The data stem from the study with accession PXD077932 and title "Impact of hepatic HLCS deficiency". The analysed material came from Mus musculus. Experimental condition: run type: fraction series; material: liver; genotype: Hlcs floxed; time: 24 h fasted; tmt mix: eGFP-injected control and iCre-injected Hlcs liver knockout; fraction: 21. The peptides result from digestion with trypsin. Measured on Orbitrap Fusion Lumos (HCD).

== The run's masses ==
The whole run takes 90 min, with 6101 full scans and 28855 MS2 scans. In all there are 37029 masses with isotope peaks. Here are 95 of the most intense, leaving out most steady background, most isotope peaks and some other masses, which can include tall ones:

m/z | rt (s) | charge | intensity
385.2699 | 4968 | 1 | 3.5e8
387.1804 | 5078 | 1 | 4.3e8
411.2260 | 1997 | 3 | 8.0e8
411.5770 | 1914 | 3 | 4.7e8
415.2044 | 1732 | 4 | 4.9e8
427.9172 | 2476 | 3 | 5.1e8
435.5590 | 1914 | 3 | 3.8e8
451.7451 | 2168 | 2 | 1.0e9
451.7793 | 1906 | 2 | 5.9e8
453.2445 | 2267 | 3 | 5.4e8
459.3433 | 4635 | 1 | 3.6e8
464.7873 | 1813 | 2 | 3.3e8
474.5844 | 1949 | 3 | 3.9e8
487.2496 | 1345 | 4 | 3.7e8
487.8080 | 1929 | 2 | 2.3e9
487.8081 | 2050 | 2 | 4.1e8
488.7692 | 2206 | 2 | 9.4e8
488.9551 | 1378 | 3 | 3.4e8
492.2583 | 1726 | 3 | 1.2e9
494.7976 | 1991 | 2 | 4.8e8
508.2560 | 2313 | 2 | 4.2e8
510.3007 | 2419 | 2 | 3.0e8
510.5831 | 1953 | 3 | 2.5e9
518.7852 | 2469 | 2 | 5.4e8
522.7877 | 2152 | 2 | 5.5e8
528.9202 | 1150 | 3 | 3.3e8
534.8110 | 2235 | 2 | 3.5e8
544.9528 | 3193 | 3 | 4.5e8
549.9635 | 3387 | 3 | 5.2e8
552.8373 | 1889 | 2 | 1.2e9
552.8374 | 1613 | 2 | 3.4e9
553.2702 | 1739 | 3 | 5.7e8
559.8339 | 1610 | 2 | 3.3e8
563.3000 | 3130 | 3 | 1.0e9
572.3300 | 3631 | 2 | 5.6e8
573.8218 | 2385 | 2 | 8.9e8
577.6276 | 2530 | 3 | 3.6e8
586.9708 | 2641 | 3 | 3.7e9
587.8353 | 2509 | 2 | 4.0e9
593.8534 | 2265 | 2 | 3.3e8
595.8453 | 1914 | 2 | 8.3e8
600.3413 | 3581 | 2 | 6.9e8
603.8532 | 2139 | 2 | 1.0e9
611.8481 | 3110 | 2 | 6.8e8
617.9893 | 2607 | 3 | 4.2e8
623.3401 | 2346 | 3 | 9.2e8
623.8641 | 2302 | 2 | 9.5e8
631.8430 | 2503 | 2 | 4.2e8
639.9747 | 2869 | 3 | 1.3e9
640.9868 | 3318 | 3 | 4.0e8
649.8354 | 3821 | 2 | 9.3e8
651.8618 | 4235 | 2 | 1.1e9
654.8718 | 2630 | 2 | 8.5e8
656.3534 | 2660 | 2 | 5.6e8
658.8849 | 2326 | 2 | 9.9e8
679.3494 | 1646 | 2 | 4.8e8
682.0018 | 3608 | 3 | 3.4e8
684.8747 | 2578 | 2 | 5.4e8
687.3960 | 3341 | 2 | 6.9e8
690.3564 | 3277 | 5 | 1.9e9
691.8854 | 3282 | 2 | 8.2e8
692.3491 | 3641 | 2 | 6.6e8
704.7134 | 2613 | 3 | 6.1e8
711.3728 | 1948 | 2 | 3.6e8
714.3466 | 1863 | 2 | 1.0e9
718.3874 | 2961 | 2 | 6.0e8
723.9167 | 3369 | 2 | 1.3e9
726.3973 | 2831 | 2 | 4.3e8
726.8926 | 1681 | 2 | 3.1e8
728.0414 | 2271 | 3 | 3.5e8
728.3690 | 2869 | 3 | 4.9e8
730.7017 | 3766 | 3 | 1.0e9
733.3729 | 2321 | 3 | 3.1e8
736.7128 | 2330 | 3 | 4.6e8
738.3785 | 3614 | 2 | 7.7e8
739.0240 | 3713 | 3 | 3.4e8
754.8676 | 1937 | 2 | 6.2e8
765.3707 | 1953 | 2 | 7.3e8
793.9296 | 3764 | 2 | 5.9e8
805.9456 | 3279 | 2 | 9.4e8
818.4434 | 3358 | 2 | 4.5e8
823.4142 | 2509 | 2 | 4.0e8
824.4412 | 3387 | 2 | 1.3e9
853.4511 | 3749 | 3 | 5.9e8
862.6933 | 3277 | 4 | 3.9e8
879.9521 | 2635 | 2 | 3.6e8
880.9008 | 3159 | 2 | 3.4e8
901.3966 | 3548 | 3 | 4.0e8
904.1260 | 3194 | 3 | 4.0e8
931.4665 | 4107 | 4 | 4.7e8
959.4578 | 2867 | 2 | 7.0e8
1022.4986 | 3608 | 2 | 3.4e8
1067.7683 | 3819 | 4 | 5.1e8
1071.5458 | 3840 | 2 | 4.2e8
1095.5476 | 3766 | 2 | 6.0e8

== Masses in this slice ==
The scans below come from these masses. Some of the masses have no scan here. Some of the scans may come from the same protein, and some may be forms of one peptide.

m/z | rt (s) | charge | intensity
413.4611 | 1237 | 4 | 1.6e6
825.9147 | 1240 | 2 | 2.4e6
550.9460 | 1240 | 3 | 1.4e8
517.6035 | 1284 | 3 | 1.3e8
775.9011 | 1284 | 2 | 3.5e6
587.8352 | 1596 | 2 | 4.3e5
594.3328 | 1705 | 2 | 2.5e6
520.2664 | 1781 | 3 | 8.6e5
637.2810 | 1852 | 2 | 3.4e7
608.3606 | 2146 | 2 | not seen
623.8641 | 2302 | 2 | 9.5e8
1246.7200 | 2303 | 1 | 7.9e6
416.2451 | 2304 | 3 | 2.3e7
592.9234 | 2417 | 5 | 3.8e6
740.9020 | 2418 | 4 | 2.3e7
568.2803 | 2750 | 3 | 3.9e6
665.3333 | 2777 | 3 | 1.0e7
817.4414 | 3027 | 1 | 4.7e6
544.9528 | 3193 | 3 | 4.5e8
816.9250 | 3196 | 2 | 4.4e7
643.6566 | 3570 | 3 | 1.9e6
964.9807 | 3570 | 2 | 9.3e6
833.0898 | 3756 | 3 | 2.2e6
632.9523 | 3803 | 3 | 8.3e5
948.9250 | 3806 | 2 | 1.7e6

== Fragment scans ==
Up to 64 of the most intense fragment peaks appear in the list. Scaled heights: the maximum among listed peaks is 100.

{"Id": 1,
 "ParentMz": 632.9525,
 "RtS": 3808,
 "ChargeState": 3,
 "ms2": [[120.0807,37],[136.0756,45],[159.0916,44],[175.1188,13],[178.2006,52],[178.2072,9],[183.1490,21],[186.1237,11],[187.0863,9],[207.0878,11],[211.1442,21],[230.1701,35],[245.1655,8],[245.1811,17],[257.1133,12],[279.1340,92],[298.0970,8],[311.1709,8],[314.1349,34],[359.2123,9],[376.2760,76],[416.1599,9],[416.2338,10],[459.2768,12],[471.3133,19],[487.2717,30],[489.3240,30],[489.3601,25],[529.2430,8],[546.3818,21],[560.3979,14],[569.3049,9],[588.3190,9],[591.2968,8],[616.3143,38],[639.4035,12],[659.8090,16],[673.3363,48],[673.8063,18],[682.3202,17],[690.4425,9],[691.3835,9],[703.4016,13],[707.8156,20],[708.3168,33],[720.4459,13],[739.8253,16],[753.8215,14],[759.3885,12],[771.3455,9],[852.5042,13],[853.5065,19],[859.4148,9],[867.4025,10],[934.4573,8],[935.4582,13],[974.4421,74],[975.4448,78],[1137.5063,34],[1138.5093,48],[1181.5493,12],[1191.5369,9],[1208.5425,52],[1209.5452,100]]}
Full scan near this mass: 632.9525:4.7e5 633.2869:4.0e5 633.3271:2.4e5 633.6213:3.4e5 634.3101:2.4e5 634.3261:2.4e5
Proposed sequence: [TMT6plex]-EGAEGWDYAHC[Carbamidomethyl]LPY
Confidence: 99%
Not ruled out: none found
From: Choline dehydrogenase, mitochondrial (Chdh, Q8BJ64)
Peak labels: 279.13 [y2], 359.21 [b1], 416.23 [b2], 487.27 [b3], 616.31 [b4], 673.34 [b5], 859.41 [b6], 974.44 [b7], 1137.51 [b8], 1208.54 [b9], 459.28 [a3], 588.32 [a4], 136.08 [Y immonium], 159.09 [W immonium], 230.17 [cleaved tag], 975.44 [b7 isotope]

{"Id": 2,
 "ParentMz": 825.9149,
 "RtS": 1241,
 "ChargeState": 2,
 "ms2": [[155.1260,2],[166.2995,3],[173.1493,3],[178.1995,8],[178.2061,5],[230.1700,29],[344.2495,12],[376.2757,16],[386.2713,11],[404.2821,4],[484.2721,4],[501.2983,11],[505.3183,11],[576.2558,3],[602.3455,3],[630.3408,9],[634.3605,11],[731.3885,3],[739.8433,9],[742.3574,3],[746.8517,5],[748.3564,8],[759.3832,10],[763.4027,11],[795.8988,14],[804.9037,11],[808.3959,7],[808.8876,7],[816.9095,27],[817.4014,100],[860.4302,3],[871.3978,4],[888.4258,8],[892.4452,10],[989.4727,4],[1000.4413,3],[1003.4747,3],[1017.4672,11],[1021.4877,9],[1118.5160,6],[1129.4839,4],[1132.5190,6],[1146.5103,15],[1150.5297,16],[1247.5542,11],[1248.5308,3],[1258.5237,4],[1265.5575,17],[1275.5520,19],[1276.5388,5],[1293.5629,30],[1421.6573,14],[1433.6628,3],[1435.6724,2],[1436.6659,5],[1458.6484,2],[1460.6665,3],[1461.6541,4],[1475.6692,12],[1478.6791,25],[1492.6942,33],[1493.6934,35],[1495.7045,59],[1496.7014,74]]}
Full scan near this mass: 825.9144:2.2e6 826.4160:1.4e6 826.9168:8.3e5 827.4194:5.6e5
Proposed sequence: [TMT6plex]-RDEEEEEEK[TMT6plex]
Confidence: 99%
Not ruled out: none found
From: Calnexin (Canx, P35564)
Peak labels: 376.28 [y1], 505.32 [y2], 634.36 [y3], 763.40 [y4], 892.45 [y5], 1021.49 [y6], 1150.53 [y7], 1265.56 [y8], 386.27 [b1], 501.30 [b2], 630.34 [b3], 759.38 [b4], 888.43 [b5], 1017.47 [b6], 1146.51 [b7], 1275.55 [b8], 1003.47 [y6-H2O], 1132.52 [y7-H2O], 1247.55 [y8-H2O], 1248.53 [y8-NH3], 484.27 [b2-NH3], 742.36 [b4-NH3], 871.40 [b5-NH3], 1000.44 [b6-NH3], 1129.48 [b7-NH3], 1258.52 [b8-NH3], 602.35 [a3], 731.39 [a4], 860.43 [a5], 989.47 [a6], 1118.52 [a7], 816.91 [precursor-H2O++], 817.40 [precursor-NH3++], 230.17 [cleaved tag]

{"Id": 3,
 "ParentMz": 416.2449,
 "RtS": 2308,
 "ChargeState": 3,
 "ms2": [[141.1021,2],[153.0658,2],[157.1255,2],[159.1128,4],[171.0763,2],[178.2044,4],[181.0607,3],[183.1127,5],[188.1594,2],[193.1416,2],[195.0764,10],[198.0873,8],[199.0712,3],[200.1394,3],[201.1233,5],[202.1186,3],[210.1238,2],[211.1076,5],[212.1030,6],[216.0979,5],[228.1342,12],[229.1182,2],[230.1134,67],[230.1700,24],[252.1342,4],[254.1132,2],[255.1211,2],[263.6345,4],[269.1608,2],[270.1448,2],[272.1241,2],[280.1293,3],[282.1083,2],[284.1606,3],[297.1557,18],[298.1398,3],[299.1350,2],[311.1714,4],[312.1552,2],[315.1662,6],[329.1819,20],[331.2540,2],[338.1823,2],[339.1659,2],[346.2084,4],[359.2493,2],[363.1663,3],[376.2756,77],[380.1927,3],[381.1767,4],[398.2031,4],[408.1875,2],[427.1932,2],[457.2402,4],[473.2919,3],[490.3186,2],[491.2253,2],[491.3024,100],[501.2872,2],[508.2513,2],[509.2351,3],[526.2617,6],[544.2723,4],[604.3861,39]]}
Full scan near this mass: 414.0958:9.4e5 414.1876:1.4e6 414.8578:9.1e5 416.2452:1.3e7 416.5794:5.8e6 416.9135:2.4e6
Proposed sequence: TQVQSVIDK[TMT6plex]
Confidence: 99%
Not ruled out: none found
From: Apolipoprotein A-I (Apoa1, Q00623)
Peak labels: 376.28 [y1], 491.30 [y2], 604.39 [y3], 230.11 [b2], 329.18 [b3], 457.24 [b4], 544.27 [b5], 359.25 [y1-NH3], 473.29 [y2-H2O], 212.10 [b2-H2O], 311.17 [b3-H2O], 312.16 [b3-NH3], 526.26 [b5-H2O], 202.12 [a2], 198.09 [internal-QS-H2O], 200.14 [internal-QV-CO], 201.12 [internal-ID-CO], 216.10 [internal-QS], 228.13 [internal-QV], 229.12 [internal-ID], 297.16 [internal-VQS-H2O], 315.17 [internal-VQS], 230.17 [cleaved tag]

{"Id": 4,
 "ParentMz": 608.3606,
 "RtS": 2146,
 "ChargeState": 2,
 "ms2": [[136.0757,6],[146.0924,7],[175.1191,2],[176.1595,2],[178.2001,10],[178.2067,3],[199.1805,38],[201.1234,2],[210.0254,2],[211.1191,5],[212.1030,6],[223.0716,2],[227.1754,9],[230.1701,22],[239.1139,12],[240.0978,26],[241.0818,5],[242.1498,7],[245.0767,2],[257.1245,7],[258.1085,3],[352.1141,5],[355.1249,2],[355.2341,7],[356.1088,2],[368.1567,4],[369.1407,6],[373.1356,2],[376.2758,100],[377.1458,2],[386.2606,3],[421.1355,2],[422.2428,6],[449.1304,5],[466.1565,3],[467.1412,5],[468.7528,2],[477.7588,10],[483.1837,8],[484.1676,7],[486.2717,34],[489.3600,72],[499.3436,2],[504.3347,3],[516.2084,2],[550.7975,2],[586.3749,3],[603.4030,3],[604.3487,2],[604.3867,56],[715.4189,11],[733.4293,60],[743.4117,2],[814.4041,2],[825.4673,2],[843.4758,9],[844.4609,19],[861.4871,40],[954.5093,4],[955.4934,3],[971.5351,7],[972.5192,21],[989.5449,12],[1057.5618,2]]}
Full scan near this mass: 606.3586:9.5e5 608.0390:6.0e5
Proposed sequence: LIQQEDIK[TMT6plex]
Confidence: 99%
Not ruled out: none found
From: L-2-hydroxyglutarate dehydrogenase, mitochondrial (L2hgdh, Q91YP0)
Peak labels: 376.28 [y1], 489.36 [y2], 604.39 [y3], 733.43 [y4], 861.49 [y5], 989.54 [y6], 227.18 [b2], 355.23 [b3], 586.37 [y3-H2O], 715.42 [y4-H2O], 843.48 [y5-H2O], 844.46 [y5-NH3], 422.24 [y5-H2O++], 971.54 [y6-H2O], 972.52 [y6-NH3], 486.27 [y6-H2O++], 199.18 [a2], 240.10 [internal-QE-H2O], 242.15 [internal-IQ], 245.08 [internal-ED], 257.12 [internal-QQ], 258.11 [internal-QE], 355.12 [internal-QED-H2O], 373.14 [internal-QED], 230.17 [cleaved tag]

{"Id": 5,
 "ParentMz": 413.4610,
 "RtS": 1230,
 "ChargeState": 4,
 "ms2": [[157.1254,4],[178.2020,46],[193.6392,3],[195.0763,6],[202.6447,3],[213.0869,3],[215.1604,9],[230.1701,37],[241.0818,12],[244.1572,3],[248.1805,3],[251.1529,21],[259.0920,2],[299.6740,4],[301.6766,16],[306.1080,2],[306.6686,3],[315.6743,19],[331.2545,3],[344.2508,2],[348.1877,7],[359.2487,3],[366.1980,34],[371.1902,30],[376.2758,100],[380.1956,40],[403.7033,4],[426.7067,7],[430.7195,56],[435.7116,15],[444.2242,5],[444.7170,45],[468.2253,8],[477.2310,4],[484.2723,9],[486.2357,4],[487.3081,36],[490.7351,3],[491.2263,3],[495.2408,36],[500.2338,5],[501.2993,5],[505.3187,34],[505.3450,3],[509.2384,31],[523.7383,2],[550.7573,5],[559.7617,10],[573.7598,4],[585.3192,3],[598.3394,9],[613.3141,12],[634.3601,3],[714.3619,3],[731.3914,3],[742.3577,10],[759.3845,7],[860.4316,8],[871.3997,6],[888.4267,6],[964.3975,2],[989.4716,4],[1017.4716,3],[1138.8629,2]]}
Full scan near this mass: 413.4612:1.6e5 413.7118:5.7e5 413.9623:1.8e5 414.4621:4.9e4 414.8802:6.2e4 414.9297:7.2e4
The same neutral mass as scan 2, at another charge and at about the same time. The peaks in common include scan 2's b2, b4, b5, b6, y1, y2 and y3.
Proposed sequence: [TMT6plex]-RDEEEEEEK[TMT6plex]
Confidence: 99%
Not ruled out: none found
From: Calnexin (Canx, P35564)
Peak labels: 376.28 [y1], 505.32 [y2], 634.36 [y3], 193.64 [b1++], 501.30 [b2], 251.15 [b2++], 315.67 [b3++], 759.38 [b4], 380.20 [b4++], 888.43 [b5], 444.72 [b5++], 1017.47 [b6], 509.24 [b6++], 573.76 [b7++], 359.25 [y1-NH3], 487.31 [y2-H2O], 244.16 [y2-H2O++], 484.27 [b2-NH3], 613.31 [b3-NH3], 306.67 [b3-H2O++], 742.36 [b4-NH3], 371.19 [b4-H2O++], 871.40 [b5-NH3], 435.71 [b5-H2O++], 500.23 [b6-H2O++], 731.39 [a4], 860.43 [a5], 989.47 [a6], 241.08 [internal-EE-H2O], 259.09 [internal-EE], 230.17 [cleaved tag]

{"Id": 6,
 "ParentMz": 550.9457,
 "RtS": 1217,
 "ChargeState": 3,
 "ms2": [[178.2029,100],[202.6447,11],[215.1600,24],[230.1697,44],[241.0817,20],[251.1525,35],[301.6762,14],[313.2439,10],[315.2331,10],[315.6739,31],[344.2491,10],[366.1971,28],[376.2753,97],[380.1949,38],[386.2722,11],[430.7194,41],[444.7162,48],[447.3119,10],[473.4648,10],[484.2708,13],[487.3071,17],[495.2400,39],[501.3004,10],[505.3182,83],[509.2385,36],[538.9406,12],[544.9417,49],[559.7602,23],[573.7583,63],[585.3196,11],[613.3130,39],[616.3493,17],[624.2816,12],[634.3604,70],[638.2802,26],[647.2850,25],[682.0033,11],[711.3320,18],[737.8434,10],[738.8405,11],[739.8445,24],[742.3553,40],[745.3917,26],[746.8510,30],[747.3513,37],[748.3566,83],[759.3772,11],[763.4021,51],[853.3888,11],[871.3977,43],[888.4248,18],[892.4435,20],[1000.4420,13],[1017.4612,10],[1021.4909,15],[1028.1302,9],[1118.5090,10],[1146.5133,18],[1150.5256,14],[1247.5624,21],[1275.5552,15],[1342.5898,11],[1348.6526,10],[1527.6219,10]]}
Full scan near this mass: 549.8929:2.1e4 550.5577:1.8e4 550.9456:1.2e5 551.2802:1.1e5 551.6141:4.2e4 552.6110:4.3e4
Same neutral mass as scan 2, in a different charge state and at about the same time. Recurring here: scan 2's b8, y1, y2, y3, y4, y5, y6 and y7.
Proposed sequence: [TMT6plex]-RDEEEEEEK[TMT6plex]
Confidence: 99%
Not ruled out: none found
From: Calnexin (Canx, P35564)
Peak labels: 376.28 [y1], 505.32 [y2], 634.36 [y3], 763.40 [y4], 892.44 [y5], 1021.49 [y6], 1150.53 [y7], 386.27 [b1], 501.30 [b2], 251.15 [b2++], 315.67 [b3++], 759.38 [b4], 380.19 [b4++], 888.42 [b5], 444.72 [b5++], 1017.46 [b6], 509.24 [b6++], 1146.51 [b7], 573.76 [b7++], 1275.56 [b8], 638.28 [b8++], 487.31 [y2-H2O], 616.35 [y3-H2O], 745.39 [y4-H2O], 624.28 [y8-H2O++], 484.27 [b2-NH3], 613.31 [b3-NH3], 742.36 [b4-NH3], 871.40 [b5-NH3], 1000.44 [b6-NH3], 1118.51 [a7], 1247.56 [a8], 544.94 [precursor-H2O+++], 230.17 [cleaved tag]

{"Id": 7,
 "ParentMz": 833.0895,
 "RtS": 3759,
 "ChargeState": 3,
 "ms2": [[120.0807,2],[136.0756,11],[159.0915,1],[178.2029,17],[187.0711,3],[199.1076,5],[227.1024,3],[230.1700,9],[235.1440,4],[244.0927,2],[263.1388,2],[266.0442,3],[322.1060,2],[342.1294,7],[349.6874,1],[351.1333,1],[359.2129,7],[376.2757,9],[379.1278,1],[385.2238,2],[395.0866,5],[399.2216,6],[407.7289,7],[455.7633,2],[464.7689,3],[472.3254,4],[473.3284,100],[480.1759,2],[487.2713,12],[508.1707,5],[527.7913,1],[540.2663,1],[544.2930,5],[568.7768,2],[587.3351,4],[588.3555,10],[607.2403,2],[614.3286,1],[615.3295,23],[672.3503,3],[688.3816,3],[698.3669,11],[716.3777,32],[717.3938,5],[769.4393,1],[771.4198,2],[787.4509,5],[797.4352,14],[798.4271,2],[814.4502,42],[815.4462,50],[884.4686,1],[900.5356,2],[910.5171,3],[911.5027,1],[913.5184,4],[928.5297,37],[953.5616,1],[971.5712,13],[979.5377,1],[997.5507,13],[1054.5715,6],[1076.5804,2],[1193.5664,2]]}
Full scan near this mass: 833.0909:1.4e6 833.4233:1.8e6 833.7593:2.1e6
Proposed sequence: [TMT6plex]-EQGATVLC[Trioxidation]GGEVYVPEDPK[TMT6plex]
Confidence: 90%
Not ruled out: none found
From: 4-trimethylaminobutyraldehyde dehydrogenase (Aldh9a1, Q9JLJ2)
Peak labels: 376.28 [y1], 473.33 [y2], 588.36 [y3], 717.39 [y4], 814.45 [y5], 407.73 [y5++], 913.52 [y6], 1076.58 [y7], 359.21 [b1], 487.27 [b2], 544.29 [b3], 615.33 [b4], 716.38 [b5], 815.45 [b6], 928.53 [b7], 1193.57 [b10], 672.35 [y10-H2O++], 698.37 [b5-H2O], 797.44 [b6-H2O], 798.43 [b6-NH3], 910.52 [b7-H2O], 911.50 [b7-NH3], 587.34 [a4], 688.38 [a5], 787.45 [a6], 900.54 [a7], 187.07 [internal-GE], 199.11 [internal-PE-CO], 227.10 [internal-PE], 235.14 [internal-VY-CO], 244.09 [internal-GGE], 263.14 [internal-VY], 266.04 [internal-C[Trioxidation]GG], 322.11 [internal-LC[Trioxidation]G], 342.13 [internal-PED], 379.13 [internal-LC[Trioxidation]GG], 395.09 [internal-C[Trioxidation]GGE], 136.08 [Y immonium], 230.17 [cleaved tag]

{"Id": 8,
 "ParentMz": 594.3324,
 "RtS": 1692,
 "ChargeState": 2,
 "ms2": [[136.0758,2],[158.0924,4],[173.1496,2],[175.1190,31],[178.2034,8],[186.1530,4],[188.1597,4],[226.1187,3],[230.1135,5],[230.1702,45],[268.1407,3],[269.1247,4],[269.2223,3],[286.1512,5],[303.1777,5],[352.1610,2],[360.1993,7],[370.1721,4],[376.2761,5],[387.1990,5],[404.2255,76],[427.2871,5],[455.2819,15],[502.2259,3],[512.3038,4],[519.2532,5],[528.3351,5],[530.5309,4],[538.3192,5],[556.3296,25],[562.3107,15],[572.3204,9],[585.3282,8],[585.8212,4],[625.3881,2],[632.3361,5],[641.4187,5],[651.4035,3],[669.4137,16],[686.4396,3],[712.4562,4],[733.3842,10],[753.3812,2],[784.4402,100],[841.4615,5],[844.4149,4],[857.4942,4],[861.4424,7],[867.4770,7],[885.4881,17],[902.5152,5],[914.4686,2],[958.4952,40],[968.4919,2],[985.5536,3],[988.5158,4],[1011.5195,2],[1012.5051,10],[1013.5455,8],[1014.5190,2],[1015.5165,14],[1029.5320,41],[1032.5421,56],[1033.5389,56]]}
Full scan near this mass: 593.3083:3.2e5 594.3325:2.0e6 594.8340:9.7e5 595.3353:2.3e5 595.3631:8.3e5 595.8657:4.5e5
Proposed sequence: [TMT6plex]-PQTLDTQR
Confidence: 99%
Not ruled out: none found
From: Choline dehydrogenase, mitochondrial (Chdh, Q8BJ64)
Peak labels: 175.12 [y1], 303.18 [y2], 404.23 [y3], 519.25 [y4], 632.34 [y5], 733.38 [y6], 861.44 [y7], 455.28 [b2], 556.33 [b3], 669.41 [b4], 784.44 [b5], 885.49 [b6], 1013.55 [b7], 158.09 [y1-NH3], 286.15 [y2-NH3], 387.20 [y3-NH3], 502.23 [y4-NH3], 844.41 [y7-NH3], 538.32 [b3-H2O], 651.40 [b4-H2O], 867.48 [b6-H2O], 427.29 [a2], 528.34 [a3], 641.42 [a4], 857.49 [a6], 985.55 [a7], 585.33 [precursor-H2O++], 585.82 [precursor-NH3++], 230.11 [internal-QT], 230.17 [cleaved tag]

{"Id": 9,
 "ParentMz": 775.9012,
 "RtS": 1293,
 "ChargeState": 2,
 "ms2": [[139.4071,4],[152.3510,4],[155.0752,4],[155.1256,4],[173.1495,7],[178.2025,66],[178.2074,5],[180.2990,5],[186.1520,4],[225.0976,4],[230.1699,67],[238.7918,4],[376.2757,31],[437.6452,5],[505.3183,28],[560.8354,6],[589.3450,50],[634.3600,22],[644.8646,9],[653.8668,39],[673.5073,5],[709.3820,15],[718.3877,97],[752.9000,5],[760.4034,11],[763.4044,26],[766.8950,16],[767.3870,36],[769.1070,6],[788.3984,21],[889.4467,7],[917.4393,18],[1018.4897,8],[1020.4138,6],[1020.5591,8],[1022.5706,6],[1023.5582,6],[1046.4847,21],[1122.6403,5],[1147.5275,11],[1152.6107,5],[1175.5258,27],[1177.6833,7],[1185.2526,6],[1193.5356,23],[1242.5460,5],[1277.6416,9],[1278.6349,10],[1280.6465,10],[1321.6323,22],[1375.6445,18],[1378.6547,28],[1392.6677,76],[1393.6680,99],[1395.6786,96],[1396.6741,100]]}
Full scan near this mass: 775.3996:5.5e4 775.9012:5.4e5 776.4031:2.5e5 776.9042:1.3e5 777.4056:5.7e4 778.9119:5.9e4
Proposed sequence: DEEGK[TMT6plex]EEEK[TMT6plex]
Confidence: 99%
Not ruled out: none found
From: Calnexin (Canx, P35564)
Peak labels: 376.28 [y1], 505.32 [y2], 634.36 [y3], 763.40 [y4], 560.84 [y5++], 1177.68 [y6], 589.35 [y6++], 653.87 [y7++], 718.39 [y8++], 788.40 [b5], 917.44 [b6], 1046.48 [b7], 1175.53 [b8], 644.86 [y7-H2O++], 709.38 [y8-H2O++], 760.40 [a5], 889.45 [a6], 1018.49 [a7], 1147.53 [a8], 766.90 [precursor-H2O++], 767.39 [precursor-NH3++], 230.17 [cleaved tag]

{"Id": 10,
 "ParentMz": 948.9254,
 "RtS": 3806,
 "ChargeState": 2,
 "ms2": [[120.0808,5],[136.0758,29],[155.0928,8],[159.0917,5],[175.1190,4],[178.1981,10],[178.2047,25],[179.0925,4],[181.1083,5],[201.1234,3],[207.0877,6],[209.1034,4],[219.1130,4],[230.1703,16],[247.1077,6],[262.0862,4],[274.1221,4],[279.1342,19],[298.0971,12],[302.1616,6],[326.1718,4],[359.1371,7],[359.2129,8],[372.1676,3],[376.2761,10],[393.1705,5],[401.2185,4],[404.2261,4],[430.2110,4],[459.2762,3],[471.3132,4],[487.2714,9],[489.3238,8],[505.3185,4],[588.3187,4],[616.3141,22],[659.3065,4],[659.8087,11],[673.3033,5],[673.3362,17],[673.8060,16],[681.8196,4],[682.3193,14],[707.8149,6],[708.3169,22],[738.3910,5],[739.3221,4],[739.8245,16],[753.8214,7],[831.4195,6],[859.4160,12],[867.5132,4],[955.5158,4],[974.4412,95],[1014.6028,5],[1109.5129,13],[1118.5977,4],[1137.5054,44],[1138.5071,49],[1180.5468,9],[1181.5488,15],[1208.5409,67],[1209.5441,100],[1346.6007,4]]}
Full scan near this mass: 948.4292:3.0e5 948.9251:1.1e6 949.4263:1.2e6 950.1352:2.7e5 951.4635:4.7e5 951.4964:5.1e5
Same neutral mass as scan 1, at another charge and at about the same time. Shared peaks include scan 1's b3, b4, b5, b6, b7, b8, b9 and y2.
Proposed sequence: [TMT6plex]-EGAEGWDYAHC[Carbamidomethyl]LPY
Confidence: 99%
Not ruled out: none found
From: Choline dehydrogenase, mitochondrial (Chdh, Q8BJ64)
Peak labels: 279.13 [y2], 359.21 [b1], 487.27 [b3], 616.31 [b4], 673.34 [b5], 859.42 [b6], 974.44 [b7], 1137.51 [b8], 1208.54 [b9], 673.30 [b10++], 459.28 [a3], 588.32 [a4], 831.42 [a6], 1109.51 [a8], 1180.55 [a9], 359.14 [internal-GWD], 372.17 [internal-YAH], 136.08 [Y immonium], 159.09 [W immonium], 230.17 [cleaved tag], 1138.51 [b8 isotope], 1209.54 [b9 isotope]

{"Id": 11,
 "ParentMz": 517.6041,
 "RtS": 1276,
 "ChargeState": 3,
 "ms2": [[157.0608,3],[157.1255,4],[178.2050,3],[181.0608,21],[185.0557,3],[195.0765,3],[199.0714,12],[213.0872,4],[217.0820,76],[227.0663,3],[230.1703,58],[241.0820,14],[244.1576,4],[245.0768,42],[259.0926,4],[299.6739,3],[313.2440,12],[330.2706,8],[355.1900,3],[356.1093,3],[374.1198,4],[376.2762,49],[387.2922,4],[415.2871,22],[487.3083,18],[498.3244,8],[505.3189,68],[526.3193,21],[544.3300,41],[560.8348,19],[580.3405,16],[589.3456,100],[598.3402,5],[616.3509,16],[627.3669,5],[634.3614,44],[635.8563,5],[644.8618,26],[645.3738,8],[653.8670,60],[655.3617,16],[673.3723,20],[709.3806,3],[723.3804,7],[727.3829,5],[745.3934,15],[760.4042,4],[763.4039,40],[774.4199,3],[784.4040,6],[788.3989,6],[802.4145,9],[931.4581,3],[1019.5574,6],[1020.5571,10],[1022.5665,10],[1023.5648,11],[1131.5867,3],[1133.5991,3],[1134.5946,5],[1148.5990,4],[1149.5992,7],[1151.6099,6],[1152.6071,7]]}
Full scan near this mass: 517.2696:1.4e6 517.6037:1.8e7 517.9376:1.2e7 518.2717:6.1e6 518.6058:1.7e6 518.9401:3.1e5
The same neutral mass as scan 9, in a different charge state and at about the same time. Recurring here: scan 9's b5, y1, y2, y3, y4, y5++, y6++ and y7++.
Proposed sequence: DEEGK[TMT6plex]EEEK[TMT6plex]
Confidence: 99%
Not ruled out: none found
From: Calnexin (Canx, P35564)
Peak labels: 376.28 [y1], 505.32 [y2], 634.36 [y3], 763.40 [y4], 560.83 [y5++], 589.35 [y6++], 653.87 [y7++], 245.08 [b2], 374.12 [b3], 788.40 [b5], 487.31 [y2-H2O], 244.16 [y2-H2O++], 616.35 [y3-H2O], 745.39 [y4-H2O], 580.34 [y6-H2O++], 644.86 [y7-H2O++], 709.38 [y8-H2O++], 227.07 [b2-H2O], 356.11 [b3-H2O], 217.08 [a2], 760.40 [a5], 241.08 [internal-EE-H2O], 259.09 [internal-EE], 387.29 [internal-GK[TMT6plex]-CO], 415.29 [internal-GK[TMT6plex]], 526.32 [internal-EGK[TMT6plex]-H2O], 544.33 [internal-EGK[TMT6plex]], 673.37 [internal-EEGK[TMT6plex]], 230.17 [cleaved tag]

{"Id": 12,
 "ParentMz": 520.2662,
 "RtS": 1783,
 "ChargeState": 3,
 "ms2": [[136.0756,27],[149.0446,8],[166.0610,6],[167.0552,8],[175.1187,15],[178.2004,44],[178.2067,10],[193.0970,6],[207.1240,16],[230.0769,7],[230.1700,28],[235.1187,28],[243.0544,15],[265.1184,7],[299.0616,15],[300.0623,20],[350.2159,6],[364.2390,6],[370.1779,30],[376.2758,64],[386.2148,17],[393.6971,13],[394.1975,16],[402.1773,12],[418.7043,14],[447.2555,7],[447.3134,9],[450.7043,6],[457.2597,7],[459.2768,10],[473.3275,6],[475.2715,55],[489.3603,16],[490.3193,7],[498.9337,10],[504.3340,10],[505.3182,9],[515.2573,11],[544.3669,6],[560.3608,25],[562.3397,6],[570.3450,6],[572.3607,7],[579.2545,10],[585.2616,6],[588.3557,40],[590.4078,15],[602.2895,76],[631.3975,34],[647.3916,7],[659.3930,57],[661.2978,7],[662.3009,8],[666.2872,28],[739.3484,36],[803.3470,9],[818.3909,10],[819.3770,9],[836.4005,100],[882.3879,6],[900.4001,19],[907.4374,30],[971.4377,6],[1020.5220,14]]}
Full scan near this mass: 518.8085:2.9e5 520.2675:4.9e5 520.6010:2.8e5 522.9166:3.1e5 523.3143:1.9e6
Proposed sequence: no reliable match

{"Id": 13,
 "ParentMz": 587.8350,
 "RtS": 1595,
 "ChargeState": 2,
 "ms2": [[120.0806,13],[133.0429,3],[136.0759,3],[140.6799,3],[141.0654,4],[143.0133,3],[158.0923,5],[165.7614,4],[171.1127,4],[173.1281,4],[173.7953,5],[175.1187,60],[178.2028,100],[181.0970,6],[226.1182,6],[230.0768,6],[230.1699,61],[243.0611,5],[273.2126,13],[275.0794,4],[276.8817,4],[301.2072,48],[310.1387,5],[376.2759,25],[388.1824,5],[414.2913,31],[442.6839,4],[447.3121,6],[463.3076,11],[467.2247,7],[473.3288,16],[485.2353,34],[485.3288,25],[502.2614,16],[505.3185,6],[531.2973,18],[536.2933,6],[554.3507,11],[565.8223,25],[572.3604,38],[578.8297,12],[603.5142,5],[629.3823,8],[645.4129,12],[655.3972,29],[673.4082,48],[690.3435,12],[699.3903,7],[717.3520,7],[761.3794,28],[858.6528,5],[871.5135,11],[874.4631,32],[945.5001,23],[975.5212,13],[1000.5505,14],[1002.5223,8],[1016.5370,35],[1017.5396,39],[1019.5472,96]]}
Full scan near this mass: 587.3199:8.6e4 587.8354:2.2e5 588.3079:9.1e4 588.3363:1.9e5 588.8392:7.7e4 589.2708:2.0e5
Proposed sequence: [TMT6plex]-AIASTPTER
Confidence: 99%
Not ruled out: none found
From: Integrin alpha-2 (Itga2, Q62469)
Peak labels: 175.12 [y1], 502.26 [y4], 690.34 [y6], 761.38 [y7], 874.46 [y8], 301.21 [b1], 414.29 [b2], 485.33 [b3], 572.36 [b4], 673.41 [b5], 871.51 [b7], 1000.55 [b8], 158.09 [y1-NH3], 388.18 [y3-NH3], 485.24 [y4-NH3], 554.35 [b4-H2O], 655.40 [b5-H2O], 273.21 [a1], 645.41 [a5], 578.83 [precursor-H2O++], 230.17 [cleaved tag]

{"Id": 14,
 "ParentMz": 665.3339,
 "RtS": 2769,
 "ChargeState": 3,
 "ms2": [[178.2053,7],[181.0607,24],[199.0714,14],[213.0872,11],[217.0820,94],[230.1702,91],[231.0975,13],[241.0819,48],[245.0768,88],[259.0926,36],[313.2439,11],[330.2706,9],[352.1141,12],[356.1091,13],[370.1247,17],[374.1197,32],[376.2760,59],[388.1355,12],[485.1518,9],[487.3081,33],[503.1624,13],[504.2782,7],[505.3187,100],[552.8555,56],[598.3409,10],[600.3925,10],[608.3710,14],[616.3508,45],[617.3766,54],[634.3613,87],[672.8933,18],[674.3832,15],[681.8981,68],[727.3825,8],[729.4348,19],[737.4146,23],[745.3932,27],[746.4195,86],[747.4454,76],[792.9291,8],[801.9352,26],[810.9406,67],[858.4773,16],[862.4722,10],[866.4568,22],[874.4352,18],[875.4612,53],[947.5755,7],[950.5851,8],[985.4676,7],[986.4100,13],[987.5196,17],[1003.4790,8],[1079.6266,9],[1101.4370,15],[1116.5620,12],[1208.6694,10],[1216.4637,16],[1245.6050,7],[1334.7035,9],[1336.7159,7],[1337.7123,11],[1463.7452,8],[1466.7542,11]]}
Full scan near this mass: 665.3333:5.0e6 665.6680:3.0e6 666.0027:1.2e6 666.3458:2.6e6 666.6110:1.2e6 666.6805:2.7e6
Proposed sequence: DEEEEEEK[TMT6plex]LEEK[TMT6plex]
Confidence: 99%
Not ruled out: none found
From: Calnexin (Canx, P35564)
Peak labels: 376.28 [y1], 505.32 [y2], 634.36 [y3], 747.45 [y4], 552.86 [y5++], 617.38 [y6++], 681.90 [y7++], 746.42 [y8++], 810.94 [y9++], 875.46 [y10++], 245.08 [b2], 374.12 [b3], 503.16 [b4], 487.31 [y2-H2O], 616.35 [y3-H2O], 729.43 [y4-H2O], 608.37 [y6-H2O++], 672.89 [y7-H2O++], 737.41 [y8-H2O++], 801.94 [y9-H2O++], 866.46 [y10-H2O++], 356.11 [b3-H2O], 485.15 [b4-H2O], 217.08 [a2], 231.10 [internal-EE-CO], 241.08 [internal-EE-H2O], 259.09 [internal-EE], 370.12 [internal-EEE-H2O], 388.14 [internal-EEE], 600.39 [internal-EK[TMT6plex]L], 745.39 [internal-EEEK[TMT6plex]], 230.17 [cleaved tag]

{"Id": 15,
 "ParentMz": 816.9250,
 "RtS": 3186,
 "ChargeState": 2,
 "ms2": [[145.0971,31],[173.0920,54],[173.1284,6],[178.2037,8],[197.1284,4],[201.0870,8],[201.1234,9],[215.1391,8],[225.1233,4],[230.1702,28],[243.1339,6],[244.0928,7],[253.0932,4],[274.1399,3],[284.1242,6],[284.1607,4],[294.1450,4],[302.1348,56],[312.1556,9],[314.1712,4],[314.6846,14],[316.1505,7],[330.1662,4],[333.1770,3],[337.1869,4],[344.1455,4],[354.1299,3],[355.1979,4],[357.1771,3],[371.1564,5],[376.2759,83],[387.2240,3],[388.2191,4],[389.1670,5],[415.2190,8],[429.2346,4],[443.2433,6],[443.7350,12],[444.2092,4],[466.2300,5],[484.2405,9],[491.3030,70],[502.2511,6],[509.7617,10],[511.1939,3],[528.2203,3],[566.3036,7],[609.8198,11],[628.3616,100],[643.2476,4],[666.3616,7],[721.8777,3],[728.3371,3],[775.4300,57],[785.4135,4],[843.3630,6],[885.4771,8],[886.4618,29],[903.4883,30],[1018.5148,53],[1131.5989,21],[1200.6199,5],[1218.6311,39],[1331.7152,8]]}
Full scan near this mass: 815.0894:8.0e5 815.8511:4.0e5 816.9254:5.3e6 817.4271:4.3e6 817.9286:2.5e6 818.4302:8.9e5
Proposed sequence: TAELSLDQFHDK[TMT6plex]
Confidence: 99%
Not ruled out: none found
From: Calnexin (Canx, P35564)
Peak labels: 376.28 [y1], 491.30 [y2], 628.36 [y3], 775.43 [y4], 903.49 [y5], 1018.51 [y6], 509.76 [y6++], 1131.60 [y7], 566.30 [y7++], 1218.63 [y8], 609.82 [y8++], 1331.72 [y9], 666.36 [y9++], 173.09 [b2], 302.13 [b3], 415.22 [b4], 502.25 [b5], 885.48 [y5-H2O], 886.46 [y5-NH3], 1200.62 [y8-H2O], 721.88 [y10-H2O++], 284.12 [b3-H2O], 484.24 [b5-H2O], 145.10 [a2], 274.14 [a3], 387.22 [a4], 173.13 [internal-LS-CO], 201.09 [internal-AE], 201.12 [internal-LS], 215.14 [internal-EL-CO], 225.12 [internal-EL-H2O], 243.13 [internal-EL], 244.09 [internal-DQ], 253.09 [internal-HD], 312.16 [internal-ELS-H2O], 314.17 [internal-AEL], 316.15 [internal-SLD], 330.17 [internal-ELS], 357.18 [internal-LDQ], 429.23 [internal-LSLD], 444.21 [internal-SLDQ], 528.22 [internal-DQFH], 230.17 [cleaved tag]

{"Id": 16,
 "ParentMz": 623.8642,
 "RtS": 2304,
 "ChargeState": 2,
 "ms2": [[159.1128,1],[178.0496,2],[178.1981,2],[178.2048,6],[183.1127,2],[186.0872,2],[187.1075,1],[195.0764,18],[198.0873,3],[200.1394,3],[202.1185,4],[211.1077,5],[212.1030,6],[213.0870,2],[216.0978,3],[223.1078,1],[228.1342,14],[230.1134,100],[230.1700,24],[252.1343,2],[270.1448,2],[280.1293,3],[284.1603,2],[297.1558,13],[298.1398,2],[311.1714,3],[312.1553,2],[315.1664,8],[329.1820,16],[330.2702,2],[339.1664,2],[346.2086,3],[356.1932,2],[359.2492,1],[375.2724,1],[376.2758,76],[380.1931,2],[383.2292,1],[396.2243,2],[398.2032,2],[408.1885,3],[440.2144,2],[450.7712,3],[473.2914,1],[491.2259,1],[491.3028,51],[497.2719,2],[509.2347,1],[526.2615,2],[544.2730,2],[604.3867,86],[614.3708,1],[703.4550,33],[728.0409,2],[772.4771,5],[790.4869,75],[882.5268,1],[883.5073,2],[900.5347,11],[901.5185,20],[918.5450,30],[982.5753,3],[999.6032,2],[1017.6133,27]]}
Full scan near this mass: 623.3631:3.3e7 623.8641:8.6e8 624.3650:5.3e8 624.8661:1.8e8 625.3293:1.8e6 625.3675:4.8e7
The same neutral mass as scan 3, in a different charge state and at about the same time. Shared peaks include scan 3's b2, b3, b5, y1, y2 and y3.
Proposed sequence: TQVQSVIDK[TMT6plex]
Confidence: 99%
Not ruled out: none found
From: Apolipoprotein A-I (Apoa1, Q00623)
Peak labels: 376.28 [y1], 491.30 [y2], 604.39 [y3], 703.46 [y4], 790.49 [y5], 918.55 [y6], 1017.61 [y7], 230.11 [b2], 329.18 [b3], 544.27 [b5], 359.25 [y1-NH3], 473.29 [y2-H2O], 772.48 [y5-H2O], 900.53 [y6-H2O], 901.52 [y6-NH3], 450.77 [y6-H2O++], 999.60 [y7-H2O], 212.10 [b2-H2O], 213.09 [b2-NH3], 311.17 [b3-H2O], 312.16 [b3-NH3], 440.21 [b4-NH3], 526.26 [b5-H2O], 202.12 [a2], 159.11 [internal-SV-CO], 187.11 [internal-SV], 198.09 [internal-QS-H2O], 200.14 [internal-QV-CO], 216.10 [internal-QS], 228.13 [internal-QV], 297.16 [internal-VQS-H2O], 315.17 [internal-VQS], 356.19 [internal-QVQ], 230.17 [cleaved tag]

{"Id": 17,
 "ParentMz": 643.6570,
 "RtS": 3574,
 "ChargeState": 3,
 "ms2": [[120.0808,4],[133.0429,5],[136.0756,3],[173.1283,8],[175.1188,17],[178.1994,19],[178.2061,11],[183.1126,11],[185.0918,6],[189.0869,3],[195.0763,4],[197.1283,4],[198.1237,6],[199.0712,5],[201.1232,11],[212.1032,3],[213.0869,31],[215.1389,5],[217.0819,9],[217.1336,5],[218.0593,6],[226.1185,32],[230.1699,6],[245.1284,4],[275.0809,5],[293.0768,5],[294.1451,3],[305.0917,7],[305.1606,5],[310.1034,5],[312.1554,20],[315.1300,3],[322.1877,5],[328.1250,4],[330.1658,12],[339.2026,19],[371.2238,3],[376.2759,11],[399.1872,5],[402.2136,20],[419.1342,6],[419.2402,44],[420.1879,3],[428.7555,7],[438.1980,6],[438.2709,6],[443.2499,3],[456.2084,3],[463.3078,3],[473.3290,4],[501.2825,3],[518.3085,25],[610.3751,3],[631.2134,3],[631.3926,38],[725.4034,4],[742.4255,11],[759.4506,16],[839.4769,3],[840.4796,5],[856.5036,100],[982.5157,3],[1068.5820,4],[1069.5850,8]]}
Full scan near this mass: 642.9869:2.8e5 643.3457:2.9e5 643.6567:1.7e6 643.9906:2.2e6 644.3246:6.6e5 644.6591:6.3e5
Proposed sequence: ISELSGC[Carbamidomethyl]NPDPQIVPFR
Confidence: 99%
Not ruled out: none found
From: L-2-hydroxyglutarate dehydrogenase, mitochondrial (L2hgdh, Q91YP0)
Peak labels: 175.12 [y1], 322.19 [y2], 419.24 [y3], 518.31 [y4], 631.39 [y5], 759.45 [y6], 856.50 [y7], 428.76 [y7++], 1068.58 [y9], 201.12 [b2], 330.17 [b3], 443.25 [b4], 305.16 [y2-NH3], 402.21 [y3-NH3], 501.28 [y4-NH3], 742.43 [y6-NH3], 839.48 [y7-NH3], 183.11 [b2-H2O], 312.16 [b3-H2O], 173.13 [a2], 185.09 [internal-PD-CO], 189.09 [internal-SE-CO], 197.13 [internal-VP], 198.12 [internal-PQ-CO], 199.07 [internal-SE-H2O], 212.10 [internal-NP], 213.09 [internal-PD], 217.08 [internal-SE], 217.13 [internal-PF-CO], 218.06 [internal-GC[Carbamidomethyl]], 226.12 [internal-PQ], 245.13 [internal-PF], 275.08 [internal-C[Carbamidomethyl]N], 305.09 [internal-SGC[Carbamidomethyl]], 339.20 [internal-PQI], 419.13 [internal-SGC[Carbamidomethyl]N], 438.20 [internal-PDPQ], 438.27 [internal-PQIV], 120.08 [F immonium], 133.04 [C(cam) immonium]

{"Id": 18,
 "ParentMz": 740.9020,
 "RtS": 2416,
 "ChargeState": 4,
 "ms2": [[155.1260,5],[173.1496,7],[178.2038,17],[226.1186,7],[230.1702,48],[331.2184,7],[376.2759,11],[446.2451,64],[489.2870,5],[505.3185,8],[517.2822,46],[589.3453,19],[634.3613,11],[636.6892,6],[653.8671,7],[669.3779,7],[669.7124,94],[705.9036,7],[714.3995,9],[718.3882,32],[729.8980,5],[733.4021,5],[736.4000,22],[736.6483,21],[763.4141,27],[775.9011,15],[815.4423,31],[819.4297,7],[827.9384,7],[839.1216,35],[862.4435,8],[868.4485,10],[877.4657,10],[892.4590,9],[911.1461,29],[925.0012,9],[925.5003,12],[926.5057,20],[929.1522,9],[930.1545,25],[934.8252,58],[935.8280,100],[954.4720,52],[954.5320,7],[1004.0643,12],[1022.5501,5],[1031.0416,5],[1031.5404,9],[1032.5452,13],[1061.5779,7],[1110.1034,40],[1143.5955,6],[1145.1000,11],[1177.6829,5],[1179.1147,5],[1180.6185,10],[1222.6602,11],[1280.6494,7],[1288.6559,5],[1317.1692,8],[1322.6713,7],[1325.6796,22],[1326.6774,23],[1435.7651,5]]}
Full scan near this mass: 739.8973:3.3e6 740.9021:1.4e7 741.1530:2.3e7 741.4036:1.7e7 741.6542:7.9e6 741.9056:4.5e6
Compared with scan 11, the neutral mass is about 1409.79 Da heavier. Recurring here: scan 11's y1, y2, y3, y6++ and y7++.
Proposed sequence: [TMT6plex]-TDAPQPDVK[TMT6plex]DEEGK[TMT6plex]EEEK[TMT6plex]
Confidence: 99%
Not ruled out: none found
From: Calnexin (Canx, P35564)
Peak labels: 376.28 [y1], 505.32 [y2], 634.36 [y3], 1177.68 [y6], 589.35 [y6++], 653.87 [y7++], 1435.77 [y8], 718.39 [y8++], 775.90 [y9++], 954.53 [y10++], 636.69 [y10+++], 1004.06 [y11++], 669.71 [y11+++], 1061.58 [y12++], 1110.10 [y13++], 1222.66 [y15++], 815.44 [y15+++], 839.12 [y16+++], 877.47 [y17+++], 331.22 [b1], 446.25 [b2], 517.28 [b3], 954.47 [b7], 705.90 [b9++], 827.94 [b11++], 892.46 [b12++], 733.40 [b14+++], 819.43 [b16+++], 862.44 [b17+++], 489.29 [a3], 736.40 [precursor-H2O++++], 736.65 [precursor-NH3++++], 226.12 [internal-PQ], 230.17 [cleaved tag]

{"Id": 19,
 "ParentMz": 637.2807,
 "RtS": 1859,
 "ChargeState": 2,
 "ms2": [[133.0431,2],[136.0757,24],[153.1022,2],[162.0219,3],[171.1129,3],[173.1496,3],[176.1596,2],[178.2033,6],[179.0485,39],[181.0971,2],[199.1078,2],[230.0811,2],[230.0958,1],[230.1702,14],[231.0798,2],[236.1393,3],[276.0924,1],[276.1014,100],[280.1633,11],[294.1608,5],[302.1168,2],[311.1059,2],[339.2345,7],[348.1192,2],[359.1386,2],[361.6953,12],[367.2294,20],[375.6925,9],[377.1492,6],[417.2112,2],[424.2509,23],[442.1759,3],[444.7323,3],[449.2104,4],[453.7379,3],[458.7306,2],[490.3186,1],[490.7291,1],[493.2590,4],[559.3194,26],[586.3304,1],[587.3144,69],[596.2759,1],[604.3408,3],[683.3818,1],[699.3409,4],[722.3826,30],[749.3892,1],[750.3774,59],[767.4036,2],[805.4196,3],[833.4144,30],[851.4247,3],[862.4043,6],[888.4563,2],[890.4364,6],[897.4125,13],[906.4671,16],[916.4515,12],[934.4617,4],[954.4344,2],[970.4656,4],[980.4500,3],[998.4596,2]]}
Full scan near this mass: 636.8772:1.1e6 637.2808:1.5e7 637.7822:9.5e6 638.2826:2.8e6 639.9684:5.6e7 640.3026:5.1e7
Proposed sequence: [TMT6plex]-HGYYM[Oxidation]TPC[Carbamidomethyl]
Confidence: 99%
Not ruled out: none found
From: 4-trimethylaminobutyraldehyde dehydrogenase (Aldh9a1, Q9JLJ2)
Peak labels: 179.05 [y1], 276.10 [y2], 377.15 [y3], 367.23 [b1], 424.25 [b2], 587.31 [b3], 750.38 [b4], 375.69 [b4++], 897.41 [b5], 449.21 [b5++], 998.46 [b6], 359.14 [y3-H2O], 833.41 [b5-CH4SO], 934.46 [b6-CH4SO], 980.45 [b6-H2O], 490.73 [b6-H2O++], 339.23 [a1], 559.32 [a3], 722.38 [a4], 970.47 [a6], 171.11 [internal-TP-CO], 181.10 [internal-TP-H2O], 199.11 [internal-TP], 311.11 [internal-YM[Oxidation]], 133.04 [C(cam) immonium], 136.08 [Y immonium], 230.17 [cleaved tag]

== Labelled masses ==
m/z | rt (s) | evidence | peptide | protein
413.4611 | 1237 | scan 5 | [TMT6plex]-RDEEEEEEK[TMT6plex] | Canx
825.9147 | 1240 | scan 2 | [TMT6plex]-RDEEEEEEK[TMT6plex] | Canx
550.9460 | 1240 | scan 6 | [TMT6plex]-RDEEEEEEK[TMT6plex] | Canx
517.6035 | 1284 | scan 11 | DEEGK[TMT6plex]EEEK[TMT6plex] | Canx
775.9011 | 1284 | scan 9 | DEEGK[TMT6plex]EEEK[TMT6plex] | Canx
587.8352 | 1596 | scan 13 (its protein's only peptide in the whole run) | [TMT6plex]-AIASTPTER | Itga2 (rests on one peptide)
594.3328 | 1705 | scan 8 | [TMT6plex]-PQTLDTQR | Chdh
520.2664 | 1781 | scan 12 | no label | -
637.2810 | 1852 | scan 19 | [TMT6plex]-HGYYM[Oxidation]TPC[Carbamidomethyl] | Aldh9a1
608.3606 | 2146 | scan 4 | LIQQEDIK[TMT6plex] | L2hgdh
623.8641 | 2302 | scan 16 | TQVQSVIDK[TMT6plex] | Apoa1
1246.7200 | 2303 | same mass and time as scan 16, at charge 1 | TQVQSVIDK[TMT6plex] | Apoa1
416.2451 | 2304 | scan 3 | TQVQSVIDK[TMT6plex] | Apoa1
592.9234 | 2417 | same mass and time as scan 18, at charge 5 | [TMT6plex]-TDAPQPDVK[TMT6plex]DEEGK[TMT6plex]EEEK[TMT6plex] | Canx
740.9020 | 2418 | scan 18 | [TMT6plex]-TDAPQPDVK[TMT6plex]DEEGK[TMT6plex]EEEK[TMT6plex] | Canx
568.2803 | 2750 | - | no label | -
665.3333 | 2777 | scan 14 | DEEEEEEK[TMT6plex]LEEK[TMT6plex] | Canx
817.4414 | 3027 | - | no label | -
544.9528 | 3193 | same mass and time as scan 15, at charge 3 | TAELSLDQFHDK[TMT6plex] | Canx
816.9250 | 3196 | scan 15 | TAELSLDQFHDK[TMT6plex] | Canx
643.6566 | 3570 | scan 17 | ISELSGC[Carbamidomethyl]NPDPQIVPFR | L2hgdh
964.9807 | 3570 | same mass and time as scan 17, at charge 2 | ISELSGC[Carbamidomethyl]NPDPQIVPFR | L2hgdh
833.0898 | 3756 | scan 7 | [TMT6plex]-EQGATVLC[Trioxidation]GGEVYVPEDPK[TMT6plex] | Aldh9a1
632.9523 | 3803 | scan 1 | [TMT6plex]-EGAEGWDYAHC[Carbamidomethyl]LPY | Chdh
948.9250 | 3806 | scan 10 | [TMT6plex]-EGAEGWDYAHC[Carbamidomethyl]LPY | Chdh

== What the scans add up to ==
- Scans 1, 8 and 10: 2 peptides of Choline dehydrogenase, mitochondrial (Chdh, Q8BJ64). These scans cover residues 155-168 and 589-596 of its 596 residues.
- Scans 2, 5, 6, 9, 11, 14, 15 and 18: 5 peptides of Calnexin (Canx, P35564). These scans cover residues 172-183, 518-535 and 538-550 of its 591 residues.
- Scans 4 and 17: 2 peptides of L-2-hydroxyglutarate dehydrogenase, mitochondrial (L2hgdh, Q91YP0). These scans cover residues 167-174 and 267-283 of its 464 residues.
- Scans 7 and 19: 2 peptides of 4-trimethylaminobutyraldehyde dehydrogenase (Aldh9a1, Q9JLJ2). These scans cover residues 348-366 and 369-376 of its 494 residues.